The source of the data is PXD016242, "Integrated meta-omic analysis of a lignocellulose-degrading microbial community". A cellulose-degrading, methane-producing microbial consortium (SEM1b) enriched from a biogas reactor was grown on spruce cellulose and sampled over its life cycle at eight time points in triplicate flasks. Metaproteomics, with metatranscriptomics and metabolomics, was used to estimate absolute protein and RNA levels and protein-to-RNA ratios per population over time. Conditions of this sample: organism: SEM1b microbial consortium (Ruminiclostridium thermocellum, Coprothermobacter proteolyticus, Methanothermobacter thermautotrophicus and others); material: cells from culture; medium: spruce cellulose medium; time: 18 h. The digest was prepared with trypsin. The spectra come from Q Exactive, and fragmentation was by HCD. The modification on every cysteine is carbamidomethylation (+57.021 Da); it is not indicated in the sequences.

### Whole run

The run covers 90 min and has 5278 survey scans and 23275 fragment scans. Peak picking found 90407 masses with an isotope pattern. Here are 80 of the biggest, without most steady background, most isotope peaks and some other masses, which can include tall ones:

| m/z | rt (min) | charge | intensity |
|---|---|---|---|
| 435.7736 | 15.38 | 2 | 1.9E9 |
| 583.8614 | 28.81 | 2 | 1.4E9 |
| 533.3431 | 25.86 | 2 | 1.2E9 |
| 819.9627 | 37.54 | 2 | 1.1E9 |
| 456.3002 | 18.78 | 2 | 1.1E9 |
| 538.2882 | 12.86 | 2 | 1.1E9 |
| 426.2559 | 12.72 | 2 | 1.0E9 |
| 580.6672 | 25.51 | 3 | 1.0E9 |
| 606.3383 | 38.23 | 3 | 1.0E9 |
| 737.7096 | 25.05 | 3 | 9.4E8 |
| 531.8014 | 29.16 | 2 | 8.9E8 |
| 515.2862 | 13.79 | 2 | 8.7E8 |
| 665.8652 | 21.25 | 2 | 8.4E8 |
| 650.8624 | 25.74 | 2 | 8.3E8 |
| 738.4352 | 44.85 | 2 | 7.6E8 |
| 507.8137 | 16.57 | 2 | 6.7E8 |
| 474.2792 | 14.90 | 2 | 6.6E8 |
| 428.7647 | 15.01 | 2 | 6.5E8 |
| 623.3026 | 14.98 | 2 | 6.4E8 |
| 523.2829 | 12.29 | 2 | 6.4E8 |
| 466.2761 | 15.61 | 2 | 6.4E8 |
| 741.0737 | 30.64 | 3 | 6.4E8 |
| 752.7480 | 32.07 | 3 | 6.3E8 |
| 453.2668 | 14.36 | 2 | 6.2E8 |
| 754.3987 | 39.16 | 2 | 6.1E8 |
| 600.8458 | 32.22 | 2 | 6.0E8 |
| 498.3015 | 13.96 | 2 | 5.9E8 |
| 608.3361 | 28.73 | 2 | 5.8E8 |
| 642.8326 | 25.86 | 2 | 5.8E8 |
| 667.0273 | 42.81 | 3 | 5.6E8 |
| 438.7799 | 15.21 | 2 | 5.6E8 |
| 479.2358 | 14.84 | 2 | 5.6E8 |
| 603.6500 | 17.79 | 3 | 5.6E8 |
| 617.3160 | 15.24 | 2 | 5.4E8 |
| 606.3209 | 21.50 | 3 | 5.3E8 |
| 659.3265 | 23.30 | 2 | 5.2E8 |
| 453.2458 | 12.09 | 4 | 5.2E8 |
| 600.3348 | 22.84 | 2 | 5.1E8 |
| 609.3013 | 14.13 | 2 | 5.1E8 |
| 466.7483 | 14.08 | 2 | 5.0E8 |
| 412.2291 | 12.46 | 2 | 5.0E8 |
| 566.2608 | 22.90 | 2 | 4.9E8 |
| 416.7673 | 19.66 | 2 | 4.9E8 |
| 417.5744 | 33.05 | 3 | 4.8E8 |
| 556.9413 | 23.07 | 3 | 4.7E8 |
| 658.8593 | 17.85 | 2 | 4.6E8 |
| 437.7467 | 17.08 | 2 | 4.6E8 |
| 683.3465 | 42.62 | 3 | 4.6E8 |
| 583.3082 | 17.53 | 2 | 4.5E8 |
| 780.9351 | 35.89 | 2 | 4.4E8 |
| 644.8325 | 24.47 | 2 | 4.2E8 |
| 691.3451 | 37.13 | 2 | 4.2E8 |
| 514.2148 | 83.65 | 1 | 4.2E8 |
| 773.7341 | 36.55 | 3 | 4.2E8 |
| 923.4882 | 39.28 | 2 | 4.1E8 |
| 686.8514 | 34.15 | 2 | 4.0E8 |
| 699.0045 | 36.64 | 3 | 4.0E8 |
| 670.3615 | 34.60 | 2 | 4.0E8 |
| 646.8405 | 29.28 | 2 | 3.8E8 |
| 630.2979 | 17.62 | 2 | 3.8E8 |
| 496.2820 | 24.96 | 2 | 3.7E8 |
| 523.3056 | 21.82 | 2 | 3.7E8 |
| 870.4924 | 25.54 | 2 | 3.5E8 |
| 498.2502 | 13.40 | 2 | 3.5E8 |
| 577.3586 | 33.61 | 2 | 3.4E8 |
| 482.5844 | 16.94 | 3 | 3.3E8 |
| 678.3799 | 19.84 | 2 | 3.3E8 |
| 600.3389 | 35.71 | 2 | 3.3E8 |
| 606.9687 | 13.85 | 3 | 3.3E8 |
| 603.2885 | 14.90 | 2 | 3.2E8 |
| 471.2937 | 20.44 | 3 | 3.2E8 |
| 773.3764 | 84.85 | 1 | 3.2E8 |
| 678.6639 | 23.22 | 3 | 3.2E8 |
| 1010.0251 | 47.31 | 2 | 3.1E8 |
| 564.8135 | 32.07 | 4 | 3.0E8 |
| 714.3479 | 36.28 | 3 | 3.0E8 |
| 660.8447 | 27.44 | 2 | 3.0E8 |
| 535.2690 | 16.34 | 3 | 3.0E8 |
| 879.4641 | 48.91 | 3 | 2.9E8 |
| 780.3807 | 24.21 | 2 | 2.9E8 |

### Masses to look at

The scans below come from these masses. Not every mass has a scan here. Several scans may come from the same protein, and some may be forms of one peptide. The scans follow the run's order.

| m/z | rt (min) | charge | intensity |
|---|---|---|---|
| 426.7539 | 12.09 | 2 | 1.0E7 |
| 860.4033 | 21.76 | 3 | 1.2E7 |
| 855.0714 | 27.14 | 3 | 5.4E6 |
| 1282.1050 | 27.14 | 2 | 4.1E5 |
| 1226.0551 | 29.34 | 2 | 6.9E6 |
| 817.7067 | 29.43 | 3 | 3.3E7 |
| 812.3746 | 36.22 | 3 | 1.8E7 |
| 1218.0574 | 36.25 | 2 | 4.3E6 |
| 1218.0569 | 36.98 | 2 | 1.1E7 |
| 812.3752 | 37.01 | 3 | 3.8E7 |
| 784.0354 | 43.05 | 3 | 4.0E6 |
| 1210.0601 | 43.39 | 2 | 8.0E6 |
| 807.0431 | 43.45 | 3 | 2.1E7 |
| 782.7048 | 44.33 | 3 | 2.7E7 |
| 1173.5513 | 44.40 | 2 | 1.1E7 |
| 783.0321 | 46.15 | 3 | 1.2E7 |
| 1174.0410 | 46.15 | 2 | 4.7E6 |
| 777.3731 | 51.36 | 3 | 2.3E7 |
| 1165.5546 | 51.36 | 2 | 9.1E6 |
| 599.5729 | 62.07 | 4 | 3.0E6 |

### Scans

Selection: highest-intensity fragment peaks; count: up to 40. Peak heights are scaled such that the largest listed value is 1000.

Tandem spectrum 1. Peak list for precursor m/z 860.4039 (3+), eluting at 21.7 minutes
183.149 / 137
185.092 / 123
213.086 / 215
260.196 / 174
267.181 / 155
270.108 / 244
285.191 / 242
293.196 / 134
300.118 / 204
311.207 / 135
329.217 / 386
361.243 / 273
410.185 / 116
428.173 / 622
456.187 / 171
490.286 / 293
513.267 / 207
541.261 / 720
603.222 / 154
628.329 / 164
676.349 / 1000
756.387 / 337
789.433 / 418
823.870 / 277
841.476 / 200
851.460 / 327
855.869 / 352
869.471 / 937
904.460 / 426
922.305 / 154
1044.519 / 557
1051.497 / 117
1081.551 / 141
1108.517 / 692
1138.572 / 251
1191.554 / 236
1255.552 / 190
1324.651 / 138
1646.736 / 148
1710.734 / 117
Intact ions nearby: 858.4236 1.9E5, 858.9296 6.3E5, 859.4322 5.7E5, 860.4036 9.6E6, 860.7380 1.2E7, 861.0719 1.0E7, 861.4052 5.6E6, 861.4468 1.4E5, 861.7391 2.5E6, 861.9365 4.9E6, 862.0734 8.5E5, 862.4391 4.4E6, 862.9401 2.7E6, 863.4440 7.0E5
Plausible peptides:
* KTVPSDQIPDGWM(+15.99)GM(+15.99)DIGEETIK - 99%
Fragment assignments:
183.149 / 137 = ?
185.092 / 123 = internal PS
213.086 / 215 = internal PD
260.196 / 174 = y2
267.181 / 155 = ?
270.108 / 244 = internal PDG
285.191 / 242 = ?
293.196 / 134 = ?
300.118 / 204 = internal PSD
311.207 / 135 = b3-18
329.217 / 386 = b3
361.243 / 273 = y3
410.185 / 116 = ?
428.173 / 622 = internal PSDQ
456.187 / 171 = internal PDGW
490.286 / 293 = y4
513.267 / 207 = ?
541.261 / 720 = internal PSDQI
603.222 / 154 = internal PDGWM(+15.99)
628.329 / 164 = b6
676.349 / 1000 = y6
756.387 / 337 = b7
789.433 / 418 = y7
823.870 / 277 = y15-64^2
841.476 / 200 = a8
851.460 / 327 = b8-18
855.869 / 352 = y15^2
869.471 / 937 = b8
904.460 / 426 = y8
922.305 / 154 = ?
1044.519 / 557 = y10-64
1051.497 / 117 = y9
1081.551 / 141 = b10
1108.517 / 692 = y10
1138.572 / 251 = b11
1191.554 / 236 = y11-64
1255.552 / 190 = y11
1324.651 / 138 = b12
1646.736 / 148 = y15-64
1710.734 / 117 = y15

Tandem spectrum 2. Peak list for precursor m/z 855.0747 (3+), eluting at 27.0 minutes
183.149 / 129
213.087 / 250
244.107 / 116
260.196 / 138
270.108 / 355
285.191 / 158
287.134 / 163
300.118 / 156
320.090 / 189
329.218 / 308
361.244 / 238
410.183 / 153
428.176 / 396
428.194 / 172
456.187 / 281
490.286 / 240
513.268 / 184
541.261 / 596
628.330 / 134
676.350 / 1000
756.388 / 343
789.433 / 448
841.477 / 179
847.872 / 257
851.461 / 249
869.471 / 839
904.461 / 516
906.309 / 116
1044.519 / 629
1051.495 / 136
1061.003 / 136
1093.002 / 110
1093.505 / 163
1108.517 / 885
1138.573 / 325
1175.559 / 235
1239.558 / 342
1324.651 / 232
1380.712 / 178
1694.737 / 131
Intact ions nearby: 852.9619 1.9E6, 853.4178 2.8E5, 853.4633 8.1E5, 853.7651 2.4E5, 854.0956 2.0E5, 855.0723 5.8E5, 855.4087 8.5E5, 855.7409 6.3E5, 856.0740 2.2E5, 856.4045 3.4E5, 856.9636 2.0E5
Compared with scan 1, the neutral mass is about 15.99 Da lighter. Recurring here: that scan's y2, y3, y4, y6, y7, y8, y9 and y10. Moved by the same mass, divided by the ion's charge: that scan's y11 to 1239.56, y15 to 1694.74, y15^2 to 847.87.
Plausible peptides:
* KTVPSDQIPDGWMGM(+15.99)DIGEETIK - 99%
Fragment assignments:
183.149 / 129 = ?
213.087 / 250 = internal PD
244.107 / 116 = internal GW
260.196 / 138 = y2
270.108 / 355 = internal PDG
285.191 / 158 = ?
287.134 / 163 = ?
300.118 / 156 = internal PSD
320.090 / 189 = internal GM(+15.99)D
329.218 / 308 = b3
361.244 / 238 = y3
410.183 / 153 = ?
428.176 / 396 = internal PSDQ
428.194 / 172 = ?
456.187 / 281 = internal PDGW
490.286 / 240 = y4
513.268 / 184 = ?
541.261 / 596 = internal PSDQI
628.330 / 134 = b6
676.350 / 1000 = y6
756.388 / 343 = b7
789.433 / 448 = y7
841.477 / 179 = a8
847.872 / 257 = y15^2
851.461 / 249 = b8-18
869.471 / 839 = b8
904.461 / 516 = y8
906.309 / 116 = ?
1044.519 / 629 = y10-64
1051.495 / 136 = y9
1061.003 / 136 = ?
1093.002 / 110 = ?
1093.505 / 163 = ?
1108.517 / 885 = y10
1138.573 / 325 = b11
1175.559 / 235 = y11-64
1239.558 / 342 = y11
1324.651 / 232 = b12
1380.712 / 178 = ?
1694.737 / 131 = y15

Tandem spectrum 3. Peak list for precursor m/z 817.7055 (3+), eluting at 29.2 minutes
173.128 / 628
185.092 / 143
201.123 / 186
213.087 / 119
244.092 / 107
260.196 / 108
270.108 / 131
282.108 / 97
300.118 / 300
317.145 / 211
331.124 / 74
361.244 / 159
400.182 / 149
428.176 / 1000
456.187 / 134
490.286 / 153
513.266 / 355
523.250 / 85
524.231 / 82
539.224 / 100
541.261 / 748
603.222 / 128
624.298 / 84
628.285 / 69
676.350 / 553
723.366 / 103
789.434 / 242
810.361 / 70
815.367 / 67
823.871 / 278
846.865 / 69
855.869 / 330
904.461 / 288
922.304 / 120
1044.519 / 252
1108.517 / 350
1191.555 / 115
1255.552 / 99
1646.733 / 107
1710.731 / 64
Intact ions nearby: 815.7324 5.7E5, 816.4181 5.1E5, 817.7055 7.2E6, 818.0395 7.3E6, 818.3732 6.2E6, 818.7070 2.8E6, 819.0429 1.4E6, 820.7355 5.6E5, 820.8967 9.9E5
Against scan 2, the neutral mass is about 112.11 Da lighter. Shared peaks include that scan's y2, y3, y4, y6, y7, y8 and y10.
Plausible peptides:
* TVPSDQIPDGWM(+15.99)GM(+15.99)DIGEETIK - 99%
Fragment assignments:
173.128 / 628 = a2
185.092 / 143 = internal PS
201.123 / 186 = b2
213.087 / 119 = internal PD
244.092 / 107 = internal DQ
260.196 / 108 = y2
270.108 / 131 = internal PDG
282.108 / 97 = internal PSD-18
300.118 / 300 = internal PSD
317.145 / 211 = ?
331.124 / 74 = internal SDQ
361.244 / 159 = y3
400.182 / 149 = ?
428.176 / 1000 = internal PSDQ
456.187 / 134 = internal PDGW
490.286 / 153 = y4
513.266 / 355 = ?
523.250 / 85 = ?
524.231 / 82 = ?
539.224 / 100 = ?
541.261 / 748 = internal PSDQI
603.222 / 128 = internal PDGWM(+15.99)
624.298 / 84 = ?
628.285 / 69 = ?
676.350 / 553 = y6
723.366 / 103 = b7-18
789.434 / 242 = y7
810.361 / 70 = ?
815.367 / 67 = ?
823.871 / 278 = y15-64^2
846.865 / 69 = y15-18^2
855.869 / 330 = y15^2
904.461 / 288 = y8
922.304 / 120 = ?
1044.519 / 252 = y10-64
1108.517 / 350 = y10
1191.555 / 115 = y11-64
1255.552 / 99 = y11
1646.733 / 107 = y15-64
1710.731 / 64 = y15

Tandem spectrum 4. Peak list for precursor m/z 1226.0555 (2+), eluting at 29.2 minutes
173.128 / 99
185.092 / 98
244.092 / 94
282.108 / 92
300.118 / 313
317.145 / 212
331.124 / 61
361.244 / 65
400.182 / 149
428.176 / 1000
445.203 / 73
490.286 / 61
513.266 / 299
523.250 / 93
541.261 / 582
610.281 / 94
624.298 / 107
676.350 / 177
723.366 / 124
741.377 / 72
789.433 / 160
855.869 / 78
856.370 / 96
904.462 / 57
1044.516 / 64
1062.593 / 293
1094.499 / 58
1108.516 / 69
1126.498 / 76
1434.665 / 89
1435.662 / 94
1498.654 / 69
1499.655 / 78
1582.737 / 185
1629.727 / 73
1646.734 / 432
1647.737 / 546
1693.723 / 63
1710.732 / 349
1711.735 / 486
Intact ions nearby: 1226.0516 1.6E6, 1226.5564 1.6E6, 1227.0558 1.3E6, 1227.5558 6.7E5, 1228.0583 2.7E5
Same neutral mass as scan 3, at another charge and at about the same time. Shared peaks include that scan's y3, y4, y6, y7, y8, y10, y15 and y15^2.
Plausible peptides:
* TVPSDQIPDGWM(+15.99)GM(+15.99)DIGEETIK - 90%
Fragment assignments:
173.128 / 99 = a2
185.092 / 98 = ?
244.092 / 94 = ?
282.108 / 92 = internal PSD-18
300.118 / 313 = internal PSD
317.145 / 212 = ?
331.124 / 61 = internal SDQ
361.244 / 65 = y3
400.182 / 149 = ?
428.176 / 1000 = internal PSDQ
445.203 / 73 = ?
490.286 / 61 = y4
513.266 / 299 = ?
523.250 / 93 = ?
541.261 / 582 = internal PSDQI
610.281 / 94 = b6-18
624.298 / 107 = ?
676.350 / 177 = y6
723.366 / 124 = b7-18
741.377 / 72 = b7
789.433 / 160 = y7
855.869 / 78 = y15^2
856.370 / 96 = y15^2 isotope
904.462 / 57 = y8
1044.516 / 64 = y10-64
1062.593 / 293 = ?
1094.499 / 58 = ?
1108.516 / 69 = y10
1126.498 / 76 = ?
1434.665 / 89 = ?
1435.662 / 94 = ?
1498.654 / 69 = y13
1499.655 / 78 = y13 isotope
1582.737 / 185 = ?
1629.727 / 73 = ?
1646.734 / 432 = y15-64
1647.737 / 546 = y15-64 isotope
1693.723 / 63 = ?
1710.732 / 349 = y15
1711.735 / 486 = y15 isotope

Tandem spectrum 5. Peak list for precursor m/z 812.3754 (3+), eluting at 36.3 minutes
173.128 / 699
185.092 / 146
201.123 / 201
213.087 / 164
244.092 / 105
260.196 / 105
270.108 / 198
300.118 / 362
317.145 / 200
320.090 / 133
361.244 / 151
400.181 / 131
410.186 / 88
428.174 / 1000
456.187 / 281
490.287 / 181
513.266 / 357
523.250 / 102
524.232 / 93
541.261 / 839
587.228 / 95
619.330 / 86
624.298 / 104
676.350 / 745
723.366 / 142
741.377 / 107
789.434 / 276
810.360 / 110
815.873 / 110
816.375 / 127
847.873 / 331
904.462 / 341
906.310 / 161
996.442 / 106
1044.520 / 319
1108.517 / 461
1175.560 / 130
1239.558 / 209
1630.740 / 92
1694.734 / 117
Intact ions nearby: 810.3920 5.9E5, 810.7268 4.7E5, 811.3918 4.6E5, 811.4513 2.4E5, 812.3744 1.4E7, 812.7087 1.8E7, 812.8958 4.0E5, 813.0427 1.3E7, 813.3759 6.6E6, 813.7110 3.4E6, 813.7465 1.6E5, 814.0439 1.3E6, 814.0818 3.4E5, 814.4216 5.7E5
Compared with scan 3, this peptide measures about 15.99 Da lighter. The peaks in common include that scan's b2, y2, y3, y4, y6, y7, y8 and y10. Shifted by that mass, divided by the ion's charge: that scan's y11 to 1239.56, y15 to 1694.73, y15^2 to 847.87.
Plausible peptides:
* TVPSDQIPDGWMGM(+15.99)DIGEETIK - 99%
Fragment assignments:
173.128 / 699 = a2
185.092 / 146 = internal PS
201.123 / 201 = b2
213.087 / 164 = internal PD
244.092 / 105 = internal DQ
260.196 / 105 = y2
270.108 / 198 = internal PDG
300.118 / 362 = internal PSD
317.145 / 200 = ?
320.090 / 133 = internal GM(+15.99)D
361.244 / 151 = y3
400.181 / 131 = ?
410.186 / 88 = ?
428.174 / 1000 = internal PSDQ
456.187 / 281 = internal PDGW
490.287 / 181 = y4
513.266 / 357 = ?
523.250 / 102 = ?
524.232 / 93 = ?
541.261 / 839 = internal PSDQI
587.228 / 95 = internal PDGWM
619.330 / 86 = y5
624.298 / 104 = ?
676.350 / 745 = y6
723.366 / 142 = b7-18
741.377 / 107 = b7
789.434 / 276 = y7
810.360 / 110 = ?
815.873 / 110 = y15-64^2
816.375 / 127 = y15-64^2 isotope
847.873 / 331 = y15^2
904.462 / 341 = y8
906.310 / 161 = ?
996.442 / 106 = ?
1044.520 / 319 = y10-64
1108.517 / 461 = y10
1175.560 / 130 = y11-64
1239.558 / 209 = y11
1630.740 / 92 = y15-64
1694.734 / 117 = y15

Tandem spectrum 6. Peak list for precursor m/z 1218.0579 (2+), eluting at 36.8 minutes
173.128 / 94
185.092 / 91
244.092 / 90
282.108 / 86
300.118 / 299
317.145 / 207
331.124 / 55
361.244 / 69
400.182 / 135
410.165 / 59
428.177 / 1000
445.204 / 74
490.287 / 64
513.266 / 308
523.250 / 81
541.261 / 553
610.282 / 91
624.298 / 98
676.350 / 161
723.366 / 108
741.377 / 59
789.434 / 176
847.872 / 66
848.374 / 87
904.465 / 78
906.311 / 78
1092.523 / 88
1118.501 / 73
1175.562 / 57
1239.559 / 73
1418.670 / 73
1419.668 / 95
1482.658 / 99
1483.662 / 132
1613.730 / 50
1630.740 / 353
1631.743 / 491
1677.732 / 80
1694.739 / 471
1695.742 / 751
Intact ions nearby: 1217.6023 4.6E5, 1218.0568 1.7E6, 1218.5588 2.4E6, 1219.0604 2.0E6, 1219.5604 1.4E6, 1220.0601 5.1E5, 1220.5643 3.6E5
Same neutral mass as scan 5, at another charge and at about the same time. A modification may sit on another residue here, which would move the fragments between the two sites. Recurring here: scan 5's y3, y4, y6, y7, y8, y11, y15 and y15^2.
Plausible peptides:
* TVPSDQIPDGWM(+15.99)GMDIGEETIK - 85%
Fragment assignments:
173.128 / 94 = a2
185.092 / 91 = ?
244.092 / 90 = ?
282.108 / 86 = internal PSD-18
300.118 / 299 = internal PSD
317.145 / 207 = ?
331.124 / 55 = internal SDQ
361.244 / 69 = y3
400.182 / 135 = ?
410.165 / 59 = ?
428.177 / 1000 = internal PSDQ
445.204 / 74 = ?
490.287 / 64 = y4
513.266 / 308 = ?
523.250 / 81 = ?
541.261 / 553 = internal PSDQI
610.282 / 91 = b6-18
624.298 / 98 = ?
676.350 / 161 = y6
723.366 / 108 = b7-18
741.377 / 59 = b7
789.434 / 176 = y7
847.872 / 66 = y15^2
848.374 / 87 = y15^2 isotope
904.465 / 78 = y8
906.311 / 78 = ?
1092.523 / 88 = y10
1118.501 / 73 = ?
1175.562 / 57 = y11-64
1239.559 / 73 = y11
1418.670 / 73 = ?
1419.668 / 95 = ?
1482.658 / 99 = y13
1483.662 / 132 = y13 isotope
1613.730 / 50 = ?
1630.740 / 353 = y15-64
1631.743 / 491 = y15-64 isotope
1677.732 / 80 = ?
1694.739 / 471 = y15
1695.742 / 751 = y15 isotope

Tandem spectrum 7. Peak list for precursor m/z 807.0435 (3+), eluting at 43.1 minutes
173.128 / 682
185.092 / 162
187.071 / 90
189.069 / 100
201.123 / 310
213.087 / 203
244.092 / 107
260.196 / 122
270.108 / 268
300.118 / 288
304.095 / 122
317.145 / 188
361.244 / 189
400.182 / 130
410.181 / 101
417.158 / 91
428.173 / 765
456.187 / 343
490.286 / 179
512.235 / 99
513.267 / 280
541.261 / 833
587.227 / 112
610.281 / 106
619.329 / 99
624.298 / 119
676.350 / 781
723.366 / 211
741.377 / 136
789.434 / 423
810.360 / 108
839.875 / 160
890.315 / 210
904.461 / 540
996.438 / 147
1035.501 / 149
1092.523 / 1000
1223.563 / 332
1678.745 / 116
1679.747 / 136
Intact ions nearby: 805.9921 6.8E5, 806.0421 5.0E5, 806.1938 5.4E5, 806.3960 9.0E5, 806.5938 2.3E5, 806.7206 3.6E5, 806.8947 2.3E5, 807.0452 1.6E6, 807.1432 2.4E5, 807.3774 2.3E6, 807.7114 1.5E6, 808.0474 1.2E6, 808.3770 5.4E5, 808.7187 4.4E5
Compared with scan 6, the neutral mass is about 15.99 Da lighter. Recurring here: scan 6's b7, y3, y4, y6, y7, y8 and y10. Moved by the same mass, divided by the ion's charge: scan 6's y11 to 1223.56, y15 to 1678.75, y15^2 to 839.88.
Plausible peptides:
* TVPSDQIPDGWMGMDIGEETIK - 99%
Fragment assignments:
173.128 / 682 = a2
185.092 / 162 = internal PS
187.071 / 90 = internal GE
189.069 / 100 = internal MG
201.123 / 310 = b2
213.087 / 203 = internal PD
244.092 / 107 = internal DQ
260.196 / 122 = y2
270.108 / 268 = internal PDG
300.118 / 288 = internal PSD
304.095 / 122 = internal GMD
317.145 / 188 = ?
361.244 / 189 = y3
400.182 / 130 = ?
410.181 / 101 = ?
417.158 / 91 = internal GEET
428.173 / 765 = internal PSDQ
456.187 / 343 = internal PDGW
490.286 / 179 = y4
512.235 / 99 = ?
513.267 / 280 = ?
541.261 / 833 = internal PSDQI
587.227 / 112 = internal PDGWM
610.281 / 106 = b6-18
619.329 / 99 = y5
624.298 / 119 = ?
676.350 / 781 = y6
723.366 / 211 = b7-18
741.377 / 136 = b7
789.434 / 423 = y7
810.360 / 108 = ?
839.875 / 160 = y15^2
890.315 / 210 = ?
904.461 / 540 = y8
996.438 / 147 = ?
1035.501 / 149 = y9
1092.523 / 1000 = y10
1223.563 / 332 = y11
1678.745 / 116 = y15
1679.747 / 136 = y15 isotope

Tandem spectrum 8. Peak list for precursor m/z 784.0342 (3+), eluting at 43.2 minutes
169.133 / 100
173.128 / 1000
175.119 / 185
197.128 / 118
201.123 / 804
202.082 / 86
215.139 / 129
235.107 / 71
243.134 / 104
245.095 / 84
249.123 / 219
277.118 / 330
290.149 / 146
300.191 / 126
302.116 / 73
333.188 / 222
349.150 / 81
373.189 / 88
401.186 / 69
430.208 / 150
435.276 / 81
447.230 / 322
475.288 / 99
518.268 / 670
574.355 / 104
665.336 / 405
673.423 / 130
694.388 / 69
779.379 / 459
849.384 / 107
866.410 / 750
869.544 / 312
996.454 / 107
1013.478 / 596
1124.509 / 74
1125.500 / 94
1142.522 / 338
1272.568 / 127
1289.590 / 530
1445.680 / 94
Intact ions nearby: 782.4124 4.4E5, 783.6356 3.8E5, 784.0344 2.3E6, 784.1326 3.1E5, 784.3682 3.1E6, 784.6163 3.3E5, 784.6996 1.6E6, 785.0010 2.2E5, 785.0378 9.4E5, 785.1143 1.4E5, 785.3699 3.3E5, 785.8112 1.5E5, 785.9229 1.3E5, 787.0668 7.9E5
Plausible peptides:
* TVVW(+3.99)NGPM(+15.99)GVFEFSNFANGTR - 80%
Fragment assignments:
169.133 / 100 = ?
173.128 / 1000 = a2
175.119 / 185 = y1
197.128 / 118 = ?
201.123 / 804 = b2
202.082 / 86 = internal SN
215.139 / 129 = ?
235.107 / 71 = internal FS
243.134 / 104 = ?
245.095 / 84 = internal PM(+15.99)
249.123 / 219 = internal FE-28
277.118 / 330 = internal FE
290.149 / 146 = internal VW(+3.99)
300.191 / 126 = b3
302.116 / 73 = internal GPM(+15.99)
333.188 / 222 = y3
349.150 / 81 = internal FSN
373.189 / 88 = ?
401.186 / 69 = internal PM(+15.99)GV
430.208 / 150 = y4-17
435.276 / 81 = ?
447.230 / 322 = y4
475.288 / 99 = ?
518.268 / 670 = y5
574.355 / 104 = ?
665.336 / 405 = y6
673.423 / 130 = ?
694.388 / 69 = ?
779.379 / 459 = y7
849.384 / 107 = y8-17
866.410 / 750 = y8
869.544 / 312 = ?
996.454 / 107 = y9-17
1013.478 / 596 = y9
1124.509 / 74 = y10-18
1125.500 / 94 = y10-17
1142.522 / 338 = y10
1272.568 / 127 = y11-17
1289.590 / 530 = y11
1445.680 / 94 = y13

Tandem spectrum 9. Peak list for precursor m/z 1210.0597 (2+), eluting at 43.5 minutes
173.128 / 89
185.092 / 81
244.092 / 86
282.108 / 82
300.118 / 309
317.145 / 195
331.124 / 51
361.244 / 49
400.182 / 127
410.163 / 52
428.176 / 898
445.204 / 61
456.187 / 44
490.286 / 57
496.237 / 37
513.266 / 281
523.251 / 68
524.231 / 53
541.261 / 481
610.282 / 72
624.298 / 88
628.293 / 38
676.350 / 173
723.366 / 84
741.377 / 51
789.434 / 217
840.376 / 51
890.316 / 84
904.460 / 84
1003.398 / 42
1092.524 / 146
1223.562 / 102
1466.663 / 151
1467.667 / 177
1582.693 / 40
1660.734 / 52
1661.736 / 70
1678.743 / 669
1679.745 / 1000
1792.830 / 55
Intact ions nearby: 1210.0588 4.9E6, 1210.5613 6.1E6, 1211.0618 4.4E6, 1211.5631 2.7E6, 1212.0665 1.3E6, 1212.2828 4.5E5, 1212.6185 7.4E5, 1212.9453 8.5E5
Same neutral mass as scan 7, in a different charge state and at about the same time. Shared peaks include scan 7's y3, y4, y6, y7, y8, y10, y11 and y15.
Plausible peptides:
* TVPSDQIPDGWMGMDIGEETIK - 90%
Fragment assignments:
173.128 / 89 = a2
185.092 / 81 = ?
244.092 / 86 = ?
282.108 / 82 = internal PSD-18
300.118 / 309 = internal PSD
317.145 / 195 = ?
331.124 / 51 = internal SDQ
361.244 / 49 = y3
400.182 / 127 = ?
410.163 / 52 = ?
428.176 / 898 = internal PSDQ
445.204 / 61 = ?
456.187 / 44 = internal PDGW
490.286 / 57 = y4
496.237 / 37 = ?
513.266 / 281 = ?
523.251 / 68 = ?
524.231 / 53 = ?
541.261 / 481 = internal PSDQI
610.282 / 72 = b6-18
624.298 / 88 = ?
628.293 / 38 = b6
676.350 / 173 = y6
723.366 / 84 = b7-18
741.377 / 51 = b7
789.434 / 217 = y7
840.376 / 51 = ?
890.316 / 84 = ?
904.460 / 84 = y8
1003.398 / 42 = ?
1092.524 / 146 = y10
1223.562 / 102 = y11
1466.663 / 151 = y13
1467.667 / 177 = y13 isotope
1582.693 / 40 = ?
1660.734 / 52 = y15-18
1661.736 / 70 = y15-18 isotope
1678.743 / 669 = y15
1679.745 / 1000 = y15 isotope
1792.830 / 55 = ?

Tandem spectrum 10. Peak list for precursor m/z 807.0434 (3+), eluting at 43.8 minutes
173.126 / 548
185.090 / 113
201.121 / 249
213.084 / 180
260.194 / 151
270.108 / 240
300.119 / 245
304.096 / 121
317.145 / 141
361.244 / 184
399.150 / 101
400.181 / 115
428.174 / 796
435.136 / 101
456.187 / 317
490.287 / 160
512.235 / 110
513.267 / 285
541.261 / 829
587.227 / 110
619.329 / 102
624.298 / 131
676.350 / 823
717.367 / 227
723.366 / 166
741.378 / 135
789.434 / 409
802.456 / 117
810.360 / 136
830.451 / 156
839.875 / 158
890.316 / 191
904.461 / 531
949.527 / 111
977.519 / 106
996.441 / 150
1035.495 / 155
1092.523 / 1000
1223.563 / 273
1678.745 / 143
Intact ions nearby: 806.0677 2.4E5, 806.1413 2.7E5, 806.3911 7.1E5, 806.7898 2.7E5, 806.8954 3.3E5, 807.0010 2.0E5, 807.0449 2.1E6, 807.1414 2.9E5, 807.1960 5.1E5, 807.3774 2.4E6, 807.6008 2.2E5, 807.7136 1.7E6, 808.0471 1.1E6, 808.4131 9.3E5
The same precursor as scan 7. The peaks in common include that scan's y6, y7, y8, y9, y10, y11, y15 and y15^2.
Plausible peptides:
* TVPSDQIPDGWMGMDIGEETIK - 99%
Fragment assignments:
173.126 / 548 = a2
185.090 / 113 = internal PS
201.121 / 249 = b2
213.084 / 180 = internal PD
260.194 / 151 = y2
270.108 / 240 = internal PDG
300.119 / 245 = internal PSD
304.096 / 121 = internal GMD
317.145 / 141 = ?
361.244 / 184 = y3
399.150 / 101 = ?
400.181 / 115 = ?
428.174 / 796 = internal PSDQ
435.136 / 101 = internal MGMD
456.187 / 317 = internal PDGW
490.287 / 160 = y4
512.235 / 110 = ?
513.267 / 285 = ?
541.261 / 829 = internal PSDQI
587.227 / 110 = internal PDGWM
619.329 / 102 = y5
624.298 / 131 = ?
676.350 / 823 = y6
717.367 / 227 = ?
723.366 / 166 = b7-18
741.378 / 135 = b7
789.434 / 409 = y7
802.456 / 117 = ?
810.360 / 136 = ?
830.451 / 156 = ?
839.875 / 158 = y15^2
890.316 / 191 = ?
904.461 / 531 = y8
949.527 / 111 = ?
977.519 / 106 = ?
996.441 / 150 = ?
1035.495 / 155 = y9
1092.523 / 1000 = y10
1223.563 / 273 = y11
1678.745 / 143 = y15

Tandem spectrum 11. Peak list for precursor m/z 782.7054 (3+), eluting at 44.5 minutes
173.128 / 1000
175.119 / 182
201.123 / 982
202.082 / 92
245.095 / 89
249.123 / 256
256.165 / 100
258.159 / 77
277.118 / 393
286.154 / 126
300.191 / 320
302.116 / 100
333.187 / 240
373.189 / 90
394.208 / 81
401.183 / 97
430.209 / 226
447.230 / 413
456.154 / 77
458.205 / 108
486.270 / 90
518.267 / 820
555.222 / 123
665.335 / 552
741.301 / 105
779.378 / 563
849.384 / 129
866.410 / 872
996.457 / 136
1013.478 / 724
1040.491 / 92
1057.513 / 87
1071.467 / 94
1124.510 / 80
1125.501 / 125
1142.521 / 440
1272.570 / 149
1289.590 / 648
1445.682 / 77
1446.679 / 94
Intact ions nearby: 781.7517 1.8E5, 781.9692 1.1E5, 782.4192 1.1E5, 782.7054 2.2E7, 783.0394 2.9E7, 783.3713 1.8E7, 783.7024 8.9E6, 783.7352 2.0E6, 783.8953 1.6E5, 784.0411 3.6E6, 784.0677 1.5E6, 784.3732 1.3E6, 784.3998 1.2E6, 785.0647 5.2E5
Plausible peptides:
* TVVWNGPM(+15.99)GVFEFSNFANGTR - 99%
Fragment assignments:
173.128 / 1000 = a2
175.119 / 182 = y1
201.123 / 982 = b2
202.082 / 92 = internal SN
245.095 / 89 = internal PM(+15.99)
249.123 / 256 = internal FE-28
256.165 / 100 = ?
258.159 / 77 = internal VW-28
277.118 / 393 = internal FE
286.154 / 126 = internal VW
300.191 / 320 = b3
302.116 / 100 = internal GPM(+15.99)
333.187 / 240 = y3
373.189 / 90 = ?
394.208 / 81 = ?
401.183 / 97 = internal PM(+15.99)GV
430.209 / 226 = ?
447.230 / 413 = y4
456.154 / 77 = ?
458.205 / 108 = ?
486.270 / 90 = b4
518.267 / 820 = y5
555.222 / 123 = ?
665.335 / 552 = y6
741.301 / 105 = ?
779.378 / 563 = y7
849.384 / 129 = y8-17
866.410 / 872 = y8
996.457 / 136 = y9-17
1013.478 / 724 = y9
1040.491 / 92 = b10-17
1057.513 / 87 = b10
1071.467 / 94 = ?
1124.510 / 80 = y10-18
1125.501 / 125 = y10-17
1142.521 / 440 = y10
1272.570 / 149 = y11-17
1289.590 / 648 = y11
1445.682 / 77 = y13
1446.679 / 94 = y13 isotope

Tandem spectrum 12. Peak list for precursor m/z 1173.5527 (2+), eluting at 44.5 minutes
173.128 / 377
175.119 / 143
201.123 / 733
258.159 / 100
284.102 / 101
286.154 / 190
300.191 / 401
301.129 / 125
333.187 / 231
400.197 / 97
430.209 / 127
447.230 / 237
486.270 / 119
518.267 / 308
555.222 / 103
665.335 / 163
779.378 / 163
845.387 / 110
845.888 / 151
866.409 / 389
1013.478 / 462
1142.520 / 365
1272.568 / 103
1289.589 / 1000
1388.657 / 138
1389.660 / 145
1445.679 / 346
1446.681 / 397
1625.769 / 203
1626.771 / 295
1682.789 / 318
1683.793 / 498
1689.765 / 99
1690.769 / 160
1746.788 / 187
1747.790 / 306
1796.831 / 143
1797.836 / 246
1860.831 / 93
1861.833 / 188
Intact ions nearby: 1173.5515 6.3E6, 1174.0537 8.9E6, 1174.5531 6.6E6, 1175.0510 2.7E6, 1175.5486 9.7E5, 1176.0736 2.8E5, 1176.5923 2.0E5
The same neutral mass as scan 11, in a different charge state and at about the same time. Recurring here: scan 11's y5, y6, y7, y8, y9, y10, y11 and y13.
Plausible peptides:
* TVVWNGPM(+15.99)GVFEFSNFANGTR - 99%
Fragment assignments:
173.128 / 377 = a2
175.119 / 143 = y1
201.123 / 733 = b2
258.159 / 100 = internal VW-28
284.102 / 101 = ?
286.154 / 190 = internal VW
300.191 / 401 = b3
301.129 / 125 = internal WN
333.187 / 231 = y3
400.197 / 97 = internal VWN
430.209 / 127 = ?
447.230 / 237 = y4
486.270 / 119 = b4
518.267 / 308 = y5
555.222 / 103 = ?
665.335 / 163 = y6
779.378 / 163 = y7
845.387 / 110 = y15^2
845.888 / 151 = y15^2 isotope
866.409 / 389 = y8
1013.478 / 462 = y9
1142.520 / 365 = y10
1272.568 / 103 = y11-17
1289.589 / 1000 = y11
1388.657 / 138 = y12
1389.660 / 145 = y12 isotope
1445.679 / 346 = y13
1446.681 / 397 = y13 isotope
1625.769 / 203 = y15-64
1626.771 / 295 = y15-64 isotope
1682.789 / 318 = y16-64
1683.793 / 498 = y16-64 isotope
1689.765 / 99 = y15
1690.769 / 160 = y15 isotope
1746.788 / 187 = y16
1747.790 / 306 = y16 isotope
1796.831 / 143 = y17-64
1797.836 / 246 = y17-64 isotope
1860.831 / 93 = y17
1861.833 / 188 = y17 isotope

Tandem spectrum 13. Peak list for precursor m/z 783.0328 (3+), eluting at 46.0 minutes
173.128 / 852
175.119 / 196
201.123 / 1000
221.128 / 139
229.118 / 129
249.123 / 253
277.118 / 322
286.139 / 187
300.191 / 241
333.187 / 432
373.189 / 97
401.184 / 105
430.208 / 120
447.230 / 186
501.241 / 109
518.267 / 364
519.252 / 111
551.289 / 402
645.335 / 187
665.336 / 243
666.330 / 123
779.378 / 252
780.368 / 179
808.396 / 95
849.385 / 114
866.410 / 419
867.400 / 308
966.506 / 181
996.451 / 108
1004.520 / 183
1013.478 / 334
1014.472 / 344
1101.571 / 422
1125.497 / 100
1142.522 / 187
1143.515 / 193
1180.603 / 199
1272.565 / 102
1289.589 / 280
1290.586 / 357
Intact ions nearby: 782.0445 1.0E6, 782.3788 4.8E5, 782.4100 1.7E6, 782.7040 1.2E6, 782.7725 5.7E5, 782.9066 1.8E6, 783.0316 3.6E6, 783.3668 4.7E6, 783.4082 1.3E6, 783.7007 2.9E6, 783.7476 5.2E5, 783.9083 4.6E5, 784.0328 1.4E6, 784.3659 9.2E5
Against scan 11, the neutral mass is about 0.98 Da heavier. Recurring here: that scan's y4, y5, y6, y7, y8, y9, y10 and y11.
Plausible peptides:
* TVVWN(+0.98)GPM(+15.99)GVFEFSNFANGTR - 95%
Fragment assignments:
173.128 / 852 = a2
175.119 / 196 = y1
201.123 / 1000 = b2
221.128 / 139 = ?
229.118 / 129 = ?
249.123 / 253 = internal FE-28
277.118 / 322 = internal FE
286.139 / 187 = ?
300.191 / 241 = b3
333.187 / 432 = y3
373.189 / 97 = ?
401.184 / 105 = internal VWN(+0.98)
430.208 / 120 = y4-17
447.230 / 186 = y4
501.241 / 109 = y5-17
518.267 / 364 = y5
519.252 / 111 = ?
551.289 / 402 = ?
645.335 / 187 = ?
665.336 / 243 = y6
666.330 / 123 = ?
779.378 / 252 = y7
780.368 / 179 = ?
808.396 / 95 = ?
849.385 / 114 = y8-17
866.410 / 419 = y8
867.400 / 308 = ?
966.506 / 181 = ?
996.451 / 108 = y9-17
1004.520 / 183 = ?
1013.478 / 334 = y9
1014.472 / 344 = ?
1101.571 / 422 = ?
1125.497 / 100 = y10-17
1142.522 / 187 = y10
1143.515 / 193 = ?
1180.603 / 199 = ?
1272.565 / 102 = y11-17
1289.589 / 280 = y11
1290.586 / 357 = y11 isotope

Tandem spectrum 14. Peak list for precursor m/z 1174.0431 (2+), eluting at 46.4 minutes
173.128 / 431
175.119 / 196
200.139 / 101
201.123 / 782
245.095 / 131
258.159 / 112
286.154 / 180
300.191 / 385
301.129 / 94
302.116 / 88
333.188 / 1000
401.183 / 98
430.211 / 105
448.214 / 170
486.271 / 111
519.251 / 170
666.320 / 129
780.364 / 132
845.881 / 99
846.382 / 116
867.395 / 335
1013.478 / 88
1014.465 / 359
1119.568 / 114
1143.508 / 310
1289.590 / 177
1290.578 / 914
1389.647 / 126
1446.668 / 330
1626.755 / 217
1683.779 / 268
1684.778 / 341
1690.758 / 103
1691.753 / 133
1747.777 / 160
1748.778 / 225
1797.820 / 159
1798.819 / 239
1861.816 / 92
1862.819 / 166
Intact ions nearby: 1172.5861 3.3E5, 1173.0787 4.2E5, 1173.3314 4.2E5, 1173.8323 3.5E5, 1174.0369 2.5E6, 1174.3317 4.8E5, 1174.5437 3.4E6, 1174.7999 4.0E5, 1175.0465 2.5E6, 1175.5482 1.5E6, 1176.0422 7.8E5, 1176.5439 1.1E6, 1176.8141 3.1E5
Same neutral mass as scan 13, at another charge and at about the same time. A modification may sit on another residue here, which would move the fragments between the two sites. Recurring here: that scan's b2, b3, y1 and y3.
Plausible peptides:
* TVVWNGPM(+15.99)GVFEFSNFAN(+0.98)GTR - 99%
Fragment assignments:
173.128 / 431 = a2
175.119 / 196 = y1
200.139 / 101 = ?
201.123 / 782 = b2
245.095 / 131 = internal PM(+15.99)
258.159 / 112 = y2-18
286.154 / 180 = internal VW
300.191 / 385 = b3
301.129 / 94 = internal WN
302.116 / 88 = internal GPM(+15.99)
333.188 / 1000 = y3
401.183 / 98 = internal PM(+15.99)GV
430.211 / 105 = ?
448.214 / 170 = y4
486.271 / 111 = b4
519.251 / 170 = y5
666.320 / 129 = y6
780.364 / 132 = y7
845.881 / 99 = y15^2
846.382 / 116 = y15^2 isotope
867.395 / 335 = y8
1013.478 / 88 = ?
1014.465 / 359 = y9
1119.568 / 114 = ?
1143.508 / 310 = y10
1289.590 / 177 = ?
1290.578 / 914 = y11
1389.647 / 126 = y12
1446.668 / 330 = y13
1626.755 / 217 = y15-64
1683.779 / 268 = y16-64
1684.778 / 341 = y16-64 isotope
1690.758 / 103 = y15
1691.753 / 133 = y15 isotope
1747.777 / 160 = y16
1748.778 / 225 = y16 isotope
1797.820 / 159 = y17-64
1798.819 / 239 = y17-64 isotope
1861.816 / 92 = y17
1862.819 / 166 = y17 isotope

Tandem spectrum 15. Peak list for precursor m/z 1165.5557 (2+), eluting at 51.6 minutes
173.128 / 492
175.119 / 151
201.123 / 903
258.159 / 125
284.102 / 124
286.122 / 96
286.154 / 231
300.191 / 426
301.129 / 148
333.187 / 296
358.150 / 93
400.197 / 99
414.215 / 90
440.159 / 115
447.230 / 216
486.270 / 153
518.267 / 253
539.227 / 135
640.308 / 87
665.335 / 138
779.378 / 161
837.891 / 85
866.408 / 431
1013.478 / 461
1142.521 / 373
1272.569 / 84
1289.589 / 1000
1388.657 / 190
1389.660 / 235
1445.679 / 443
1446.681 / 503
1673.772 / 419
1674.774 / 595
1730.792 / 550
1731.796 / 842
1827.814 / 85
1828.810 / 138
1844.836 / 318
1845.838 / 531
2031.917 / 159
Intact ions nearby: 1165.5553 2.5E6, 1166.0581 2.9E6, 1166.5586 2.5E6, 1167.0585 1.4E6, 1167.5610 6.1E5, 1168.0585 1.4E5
Against scan 12, this peptide measures about 15.99 Da lighter. The peaks in common include that scan's y6, y7, y8, y9, y10, y11, y12 and y13. Shifted by that mass: scan 12's y15 to 1673.77, y16 to 1730.79, y17 to 1844.84.
Plausible peptides:
* TVVWNGPMGVFEFSNFANGTR - 99%
Fragment assignments:
173.128 / 492 = a2
175.119 / 151 = y1
201.123 / 903 = b2
258.159 / 125 = internal VW-28
284.102 / 124 = ?
286.122 / 96 = internal GPM
286.154 / 231 = internal VW
300.191 / 426 = b3
301.129 / 148 = internal WN
333.187 / 296 = y3
358.150 / 93 = internal WNG
400.197 / 99 = internal VWN
414.215 / 90 = ?
440.159 / 115 = ?
447.230 / 216 = y4
486.270 / 153 = b4
518.267 / 253 = y5
539.227 / 135 = ?
640.308 / 87 = b6-17
665.335 / 138 = y6
779.378 / 161 = y7
837.891 / 85 = ?
866.408 / 431 = y8
1013.478 / 461 = y9
1142.521 / 373 = y10
1272.569 / 84 = y11-17
1289.589 / 1000 = y11
1388.657 / 190 = y12
1389.660 / 235 = y12 isotope
1445.679 / 443 = y13
1446.681 / 503 = b13-18
1673.772 / 419 = y15
1674.774 / 595 = y15 isotope
1730.792 / 550 = y16
1731.796 / 842 = y16 isotope
1827.814 / 85 = y17-17
1828.810 / 138 = y17-17 isotope
1844.836 / 318 = y17
1845.838 / 531 = y17 isotope
2031.917 / 159 = ?

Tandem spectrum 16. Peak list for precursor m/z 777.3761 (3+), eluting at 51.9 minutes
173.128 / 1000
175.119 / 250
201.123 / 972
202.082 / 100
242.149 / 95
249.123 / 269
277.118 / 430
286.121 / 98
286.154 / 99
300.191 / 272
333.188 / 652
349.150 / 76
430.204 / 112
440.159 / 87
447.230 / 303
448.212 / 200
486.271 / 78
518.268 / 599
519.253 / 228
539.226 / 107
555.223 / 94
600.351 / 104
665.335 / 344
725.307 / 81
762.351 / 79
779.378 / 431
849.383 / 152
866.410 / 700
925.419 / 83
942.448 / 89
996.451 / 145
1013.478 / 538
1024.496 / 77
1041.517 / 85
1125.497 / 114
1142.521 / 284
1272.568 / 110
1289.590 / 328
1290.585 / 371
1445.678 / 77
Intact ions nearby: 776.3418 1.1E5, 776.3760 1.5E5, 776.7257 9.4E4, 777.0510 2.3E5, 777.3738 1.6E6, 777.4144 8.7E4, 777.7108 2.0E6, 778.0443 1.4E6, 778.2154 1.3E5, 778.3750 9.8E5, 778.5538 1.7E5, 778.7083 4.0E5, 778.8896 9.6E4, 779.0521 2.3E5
Same neutral mass as scan 15, at another charge and at about the same time. Shared peaks include scan 15's y5, y6, y7, y8, y9, y10, y11 and y13.
Plausible peptides:
* TVVWNGPMGVFEFSNFANGTR - 99%
Fragment assignments:
173.128 / 1000 = a2
175.119 / 250 = y1
201.123 / 972 = b2
202.082 / 100 = internal SN
242.149 / 95 = ?
249.123 / 269 = internal FE-28
277.118 / 430 = internal FE
286.121 / 98 = internal GPM
286.154 / 99 = internal VW
300.191 / 272 = b3
333.188 / 652 = y3
349.150 / 76 = internal FSN
430.204 / 112 = y4-17
440.159 / 87 = ?
447.230 / 303 = y4
448.212 / 200 = ?
486.271 / 78 = b4
518.268 / 599 = y5
519.253 / 228 = ?
539.226 / 107 = ?
555.223 / 94 = ?
600.351 / 104 = ?
665.335 / 344 = y6
725.307 / 81 = ?
762.351 / 79 = y7-17
779.378 / 431 = y7
849.383 / 152 = y8-17
866.410 / 700 = y8
925.419 / 83 = b9-17
942.448 / 89 = b9
996.451 / 145 = y9-17
1013.478 / 538 = y9
1024.496 / 77 = b10-17
1041.517 / 85 = b10
1125.497 / 114 = y10-17
1142.521 / 284 = y10
1272.568 / 110 = y11-17
1289.590 / 328 = y11
1290.585 / 371 = y11 isotope
1445.678 / 77 = y13

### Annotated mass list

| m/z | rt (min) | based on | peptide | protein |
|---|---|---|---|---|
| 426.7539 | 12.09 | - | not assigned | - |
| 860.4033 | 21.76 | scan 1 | KTVPSDQIPDGWM(+15.99)GM(+15.99)DIGEETIK | pgk |
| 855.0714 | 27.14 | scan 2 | KTVPSDQIPDGWMGM(+15.99)DIGEETIK | pgk |
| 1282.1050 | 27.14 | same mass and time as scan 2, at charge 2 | KTVPSDQIPDGWMGM(+15.99)DIGEETIK | pgk |
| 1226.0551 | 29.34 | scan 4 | TVPSDQIPDGWM(+15.99)GM(+15.99)DIGEETIK | pgk |
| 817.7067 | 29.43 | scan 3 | TVPSDQIPDGWM(+15.99)GM(+15.99)DIGEETIK | pgk |
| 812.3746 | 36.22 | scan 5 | TVPSDQIPDGWMGM(+15.99)DIGEETIK | pgk |
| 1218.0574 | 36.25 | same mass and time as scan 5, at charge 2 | TVPSDQIPDGWMGM(+15.99)DIGEETIK | pgk |
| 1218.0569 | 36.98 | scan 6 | TVPSDQIPDGWM(+15.99)GMDIGEETIK | pgk |
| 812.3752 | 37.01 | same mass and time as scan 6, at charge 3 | TVPSDQIPDGWM(+15.99)GMDIGEETIK | pgk |
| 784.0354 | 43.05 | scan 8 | TVVW(+3.99)NGPM(+15.99)GVFEFSNFANGTR (uncertain) | pgk, if the peptide is right |
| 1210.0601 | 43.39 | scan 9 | TVPSDQIPDGWMGMDIGEETIK | pgk |
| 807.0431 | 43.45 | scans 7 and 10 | TVPSDQIPDGWMGMDIGEETIK | pgk |
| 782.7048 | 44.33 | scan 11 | TVVWNGPM(+15.99)GVFEFSNFANGTR | pgk |
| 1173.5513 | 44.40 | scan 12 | TVVWNGPM(+15.99)GVFEFSNFANGTR | pgk |
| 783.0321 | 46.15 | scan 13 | TVVWN(+0.98)GPM(+15.99)GVFEFSNFANGTR | pgk |
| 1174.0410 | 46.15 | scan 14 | TVVWNGPM(+15.99)GVFEFSNFAN(+0.98)GTR | pgk |
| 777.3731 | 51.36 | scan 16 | TVVWNGPMGVFEFSNFANGTR | pgk |
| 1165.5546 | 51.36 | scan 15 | TVVWNGPMGVFEFSNFANGTR | pgk |
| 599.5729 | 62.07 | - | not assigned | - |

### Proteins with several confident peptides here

- Scans 1, 2, 3, 4, 5, 6, 7, 9, 10, 11, 12, 13, 14, 15 and 16: 3 peptides of Phosphoglycerate kinase (pgk, A3DBQ0, Acetivibrio thermocellus). These scans cover residues 283-305 and 316-336 of its 397 residues. Scan 8 may belong here too.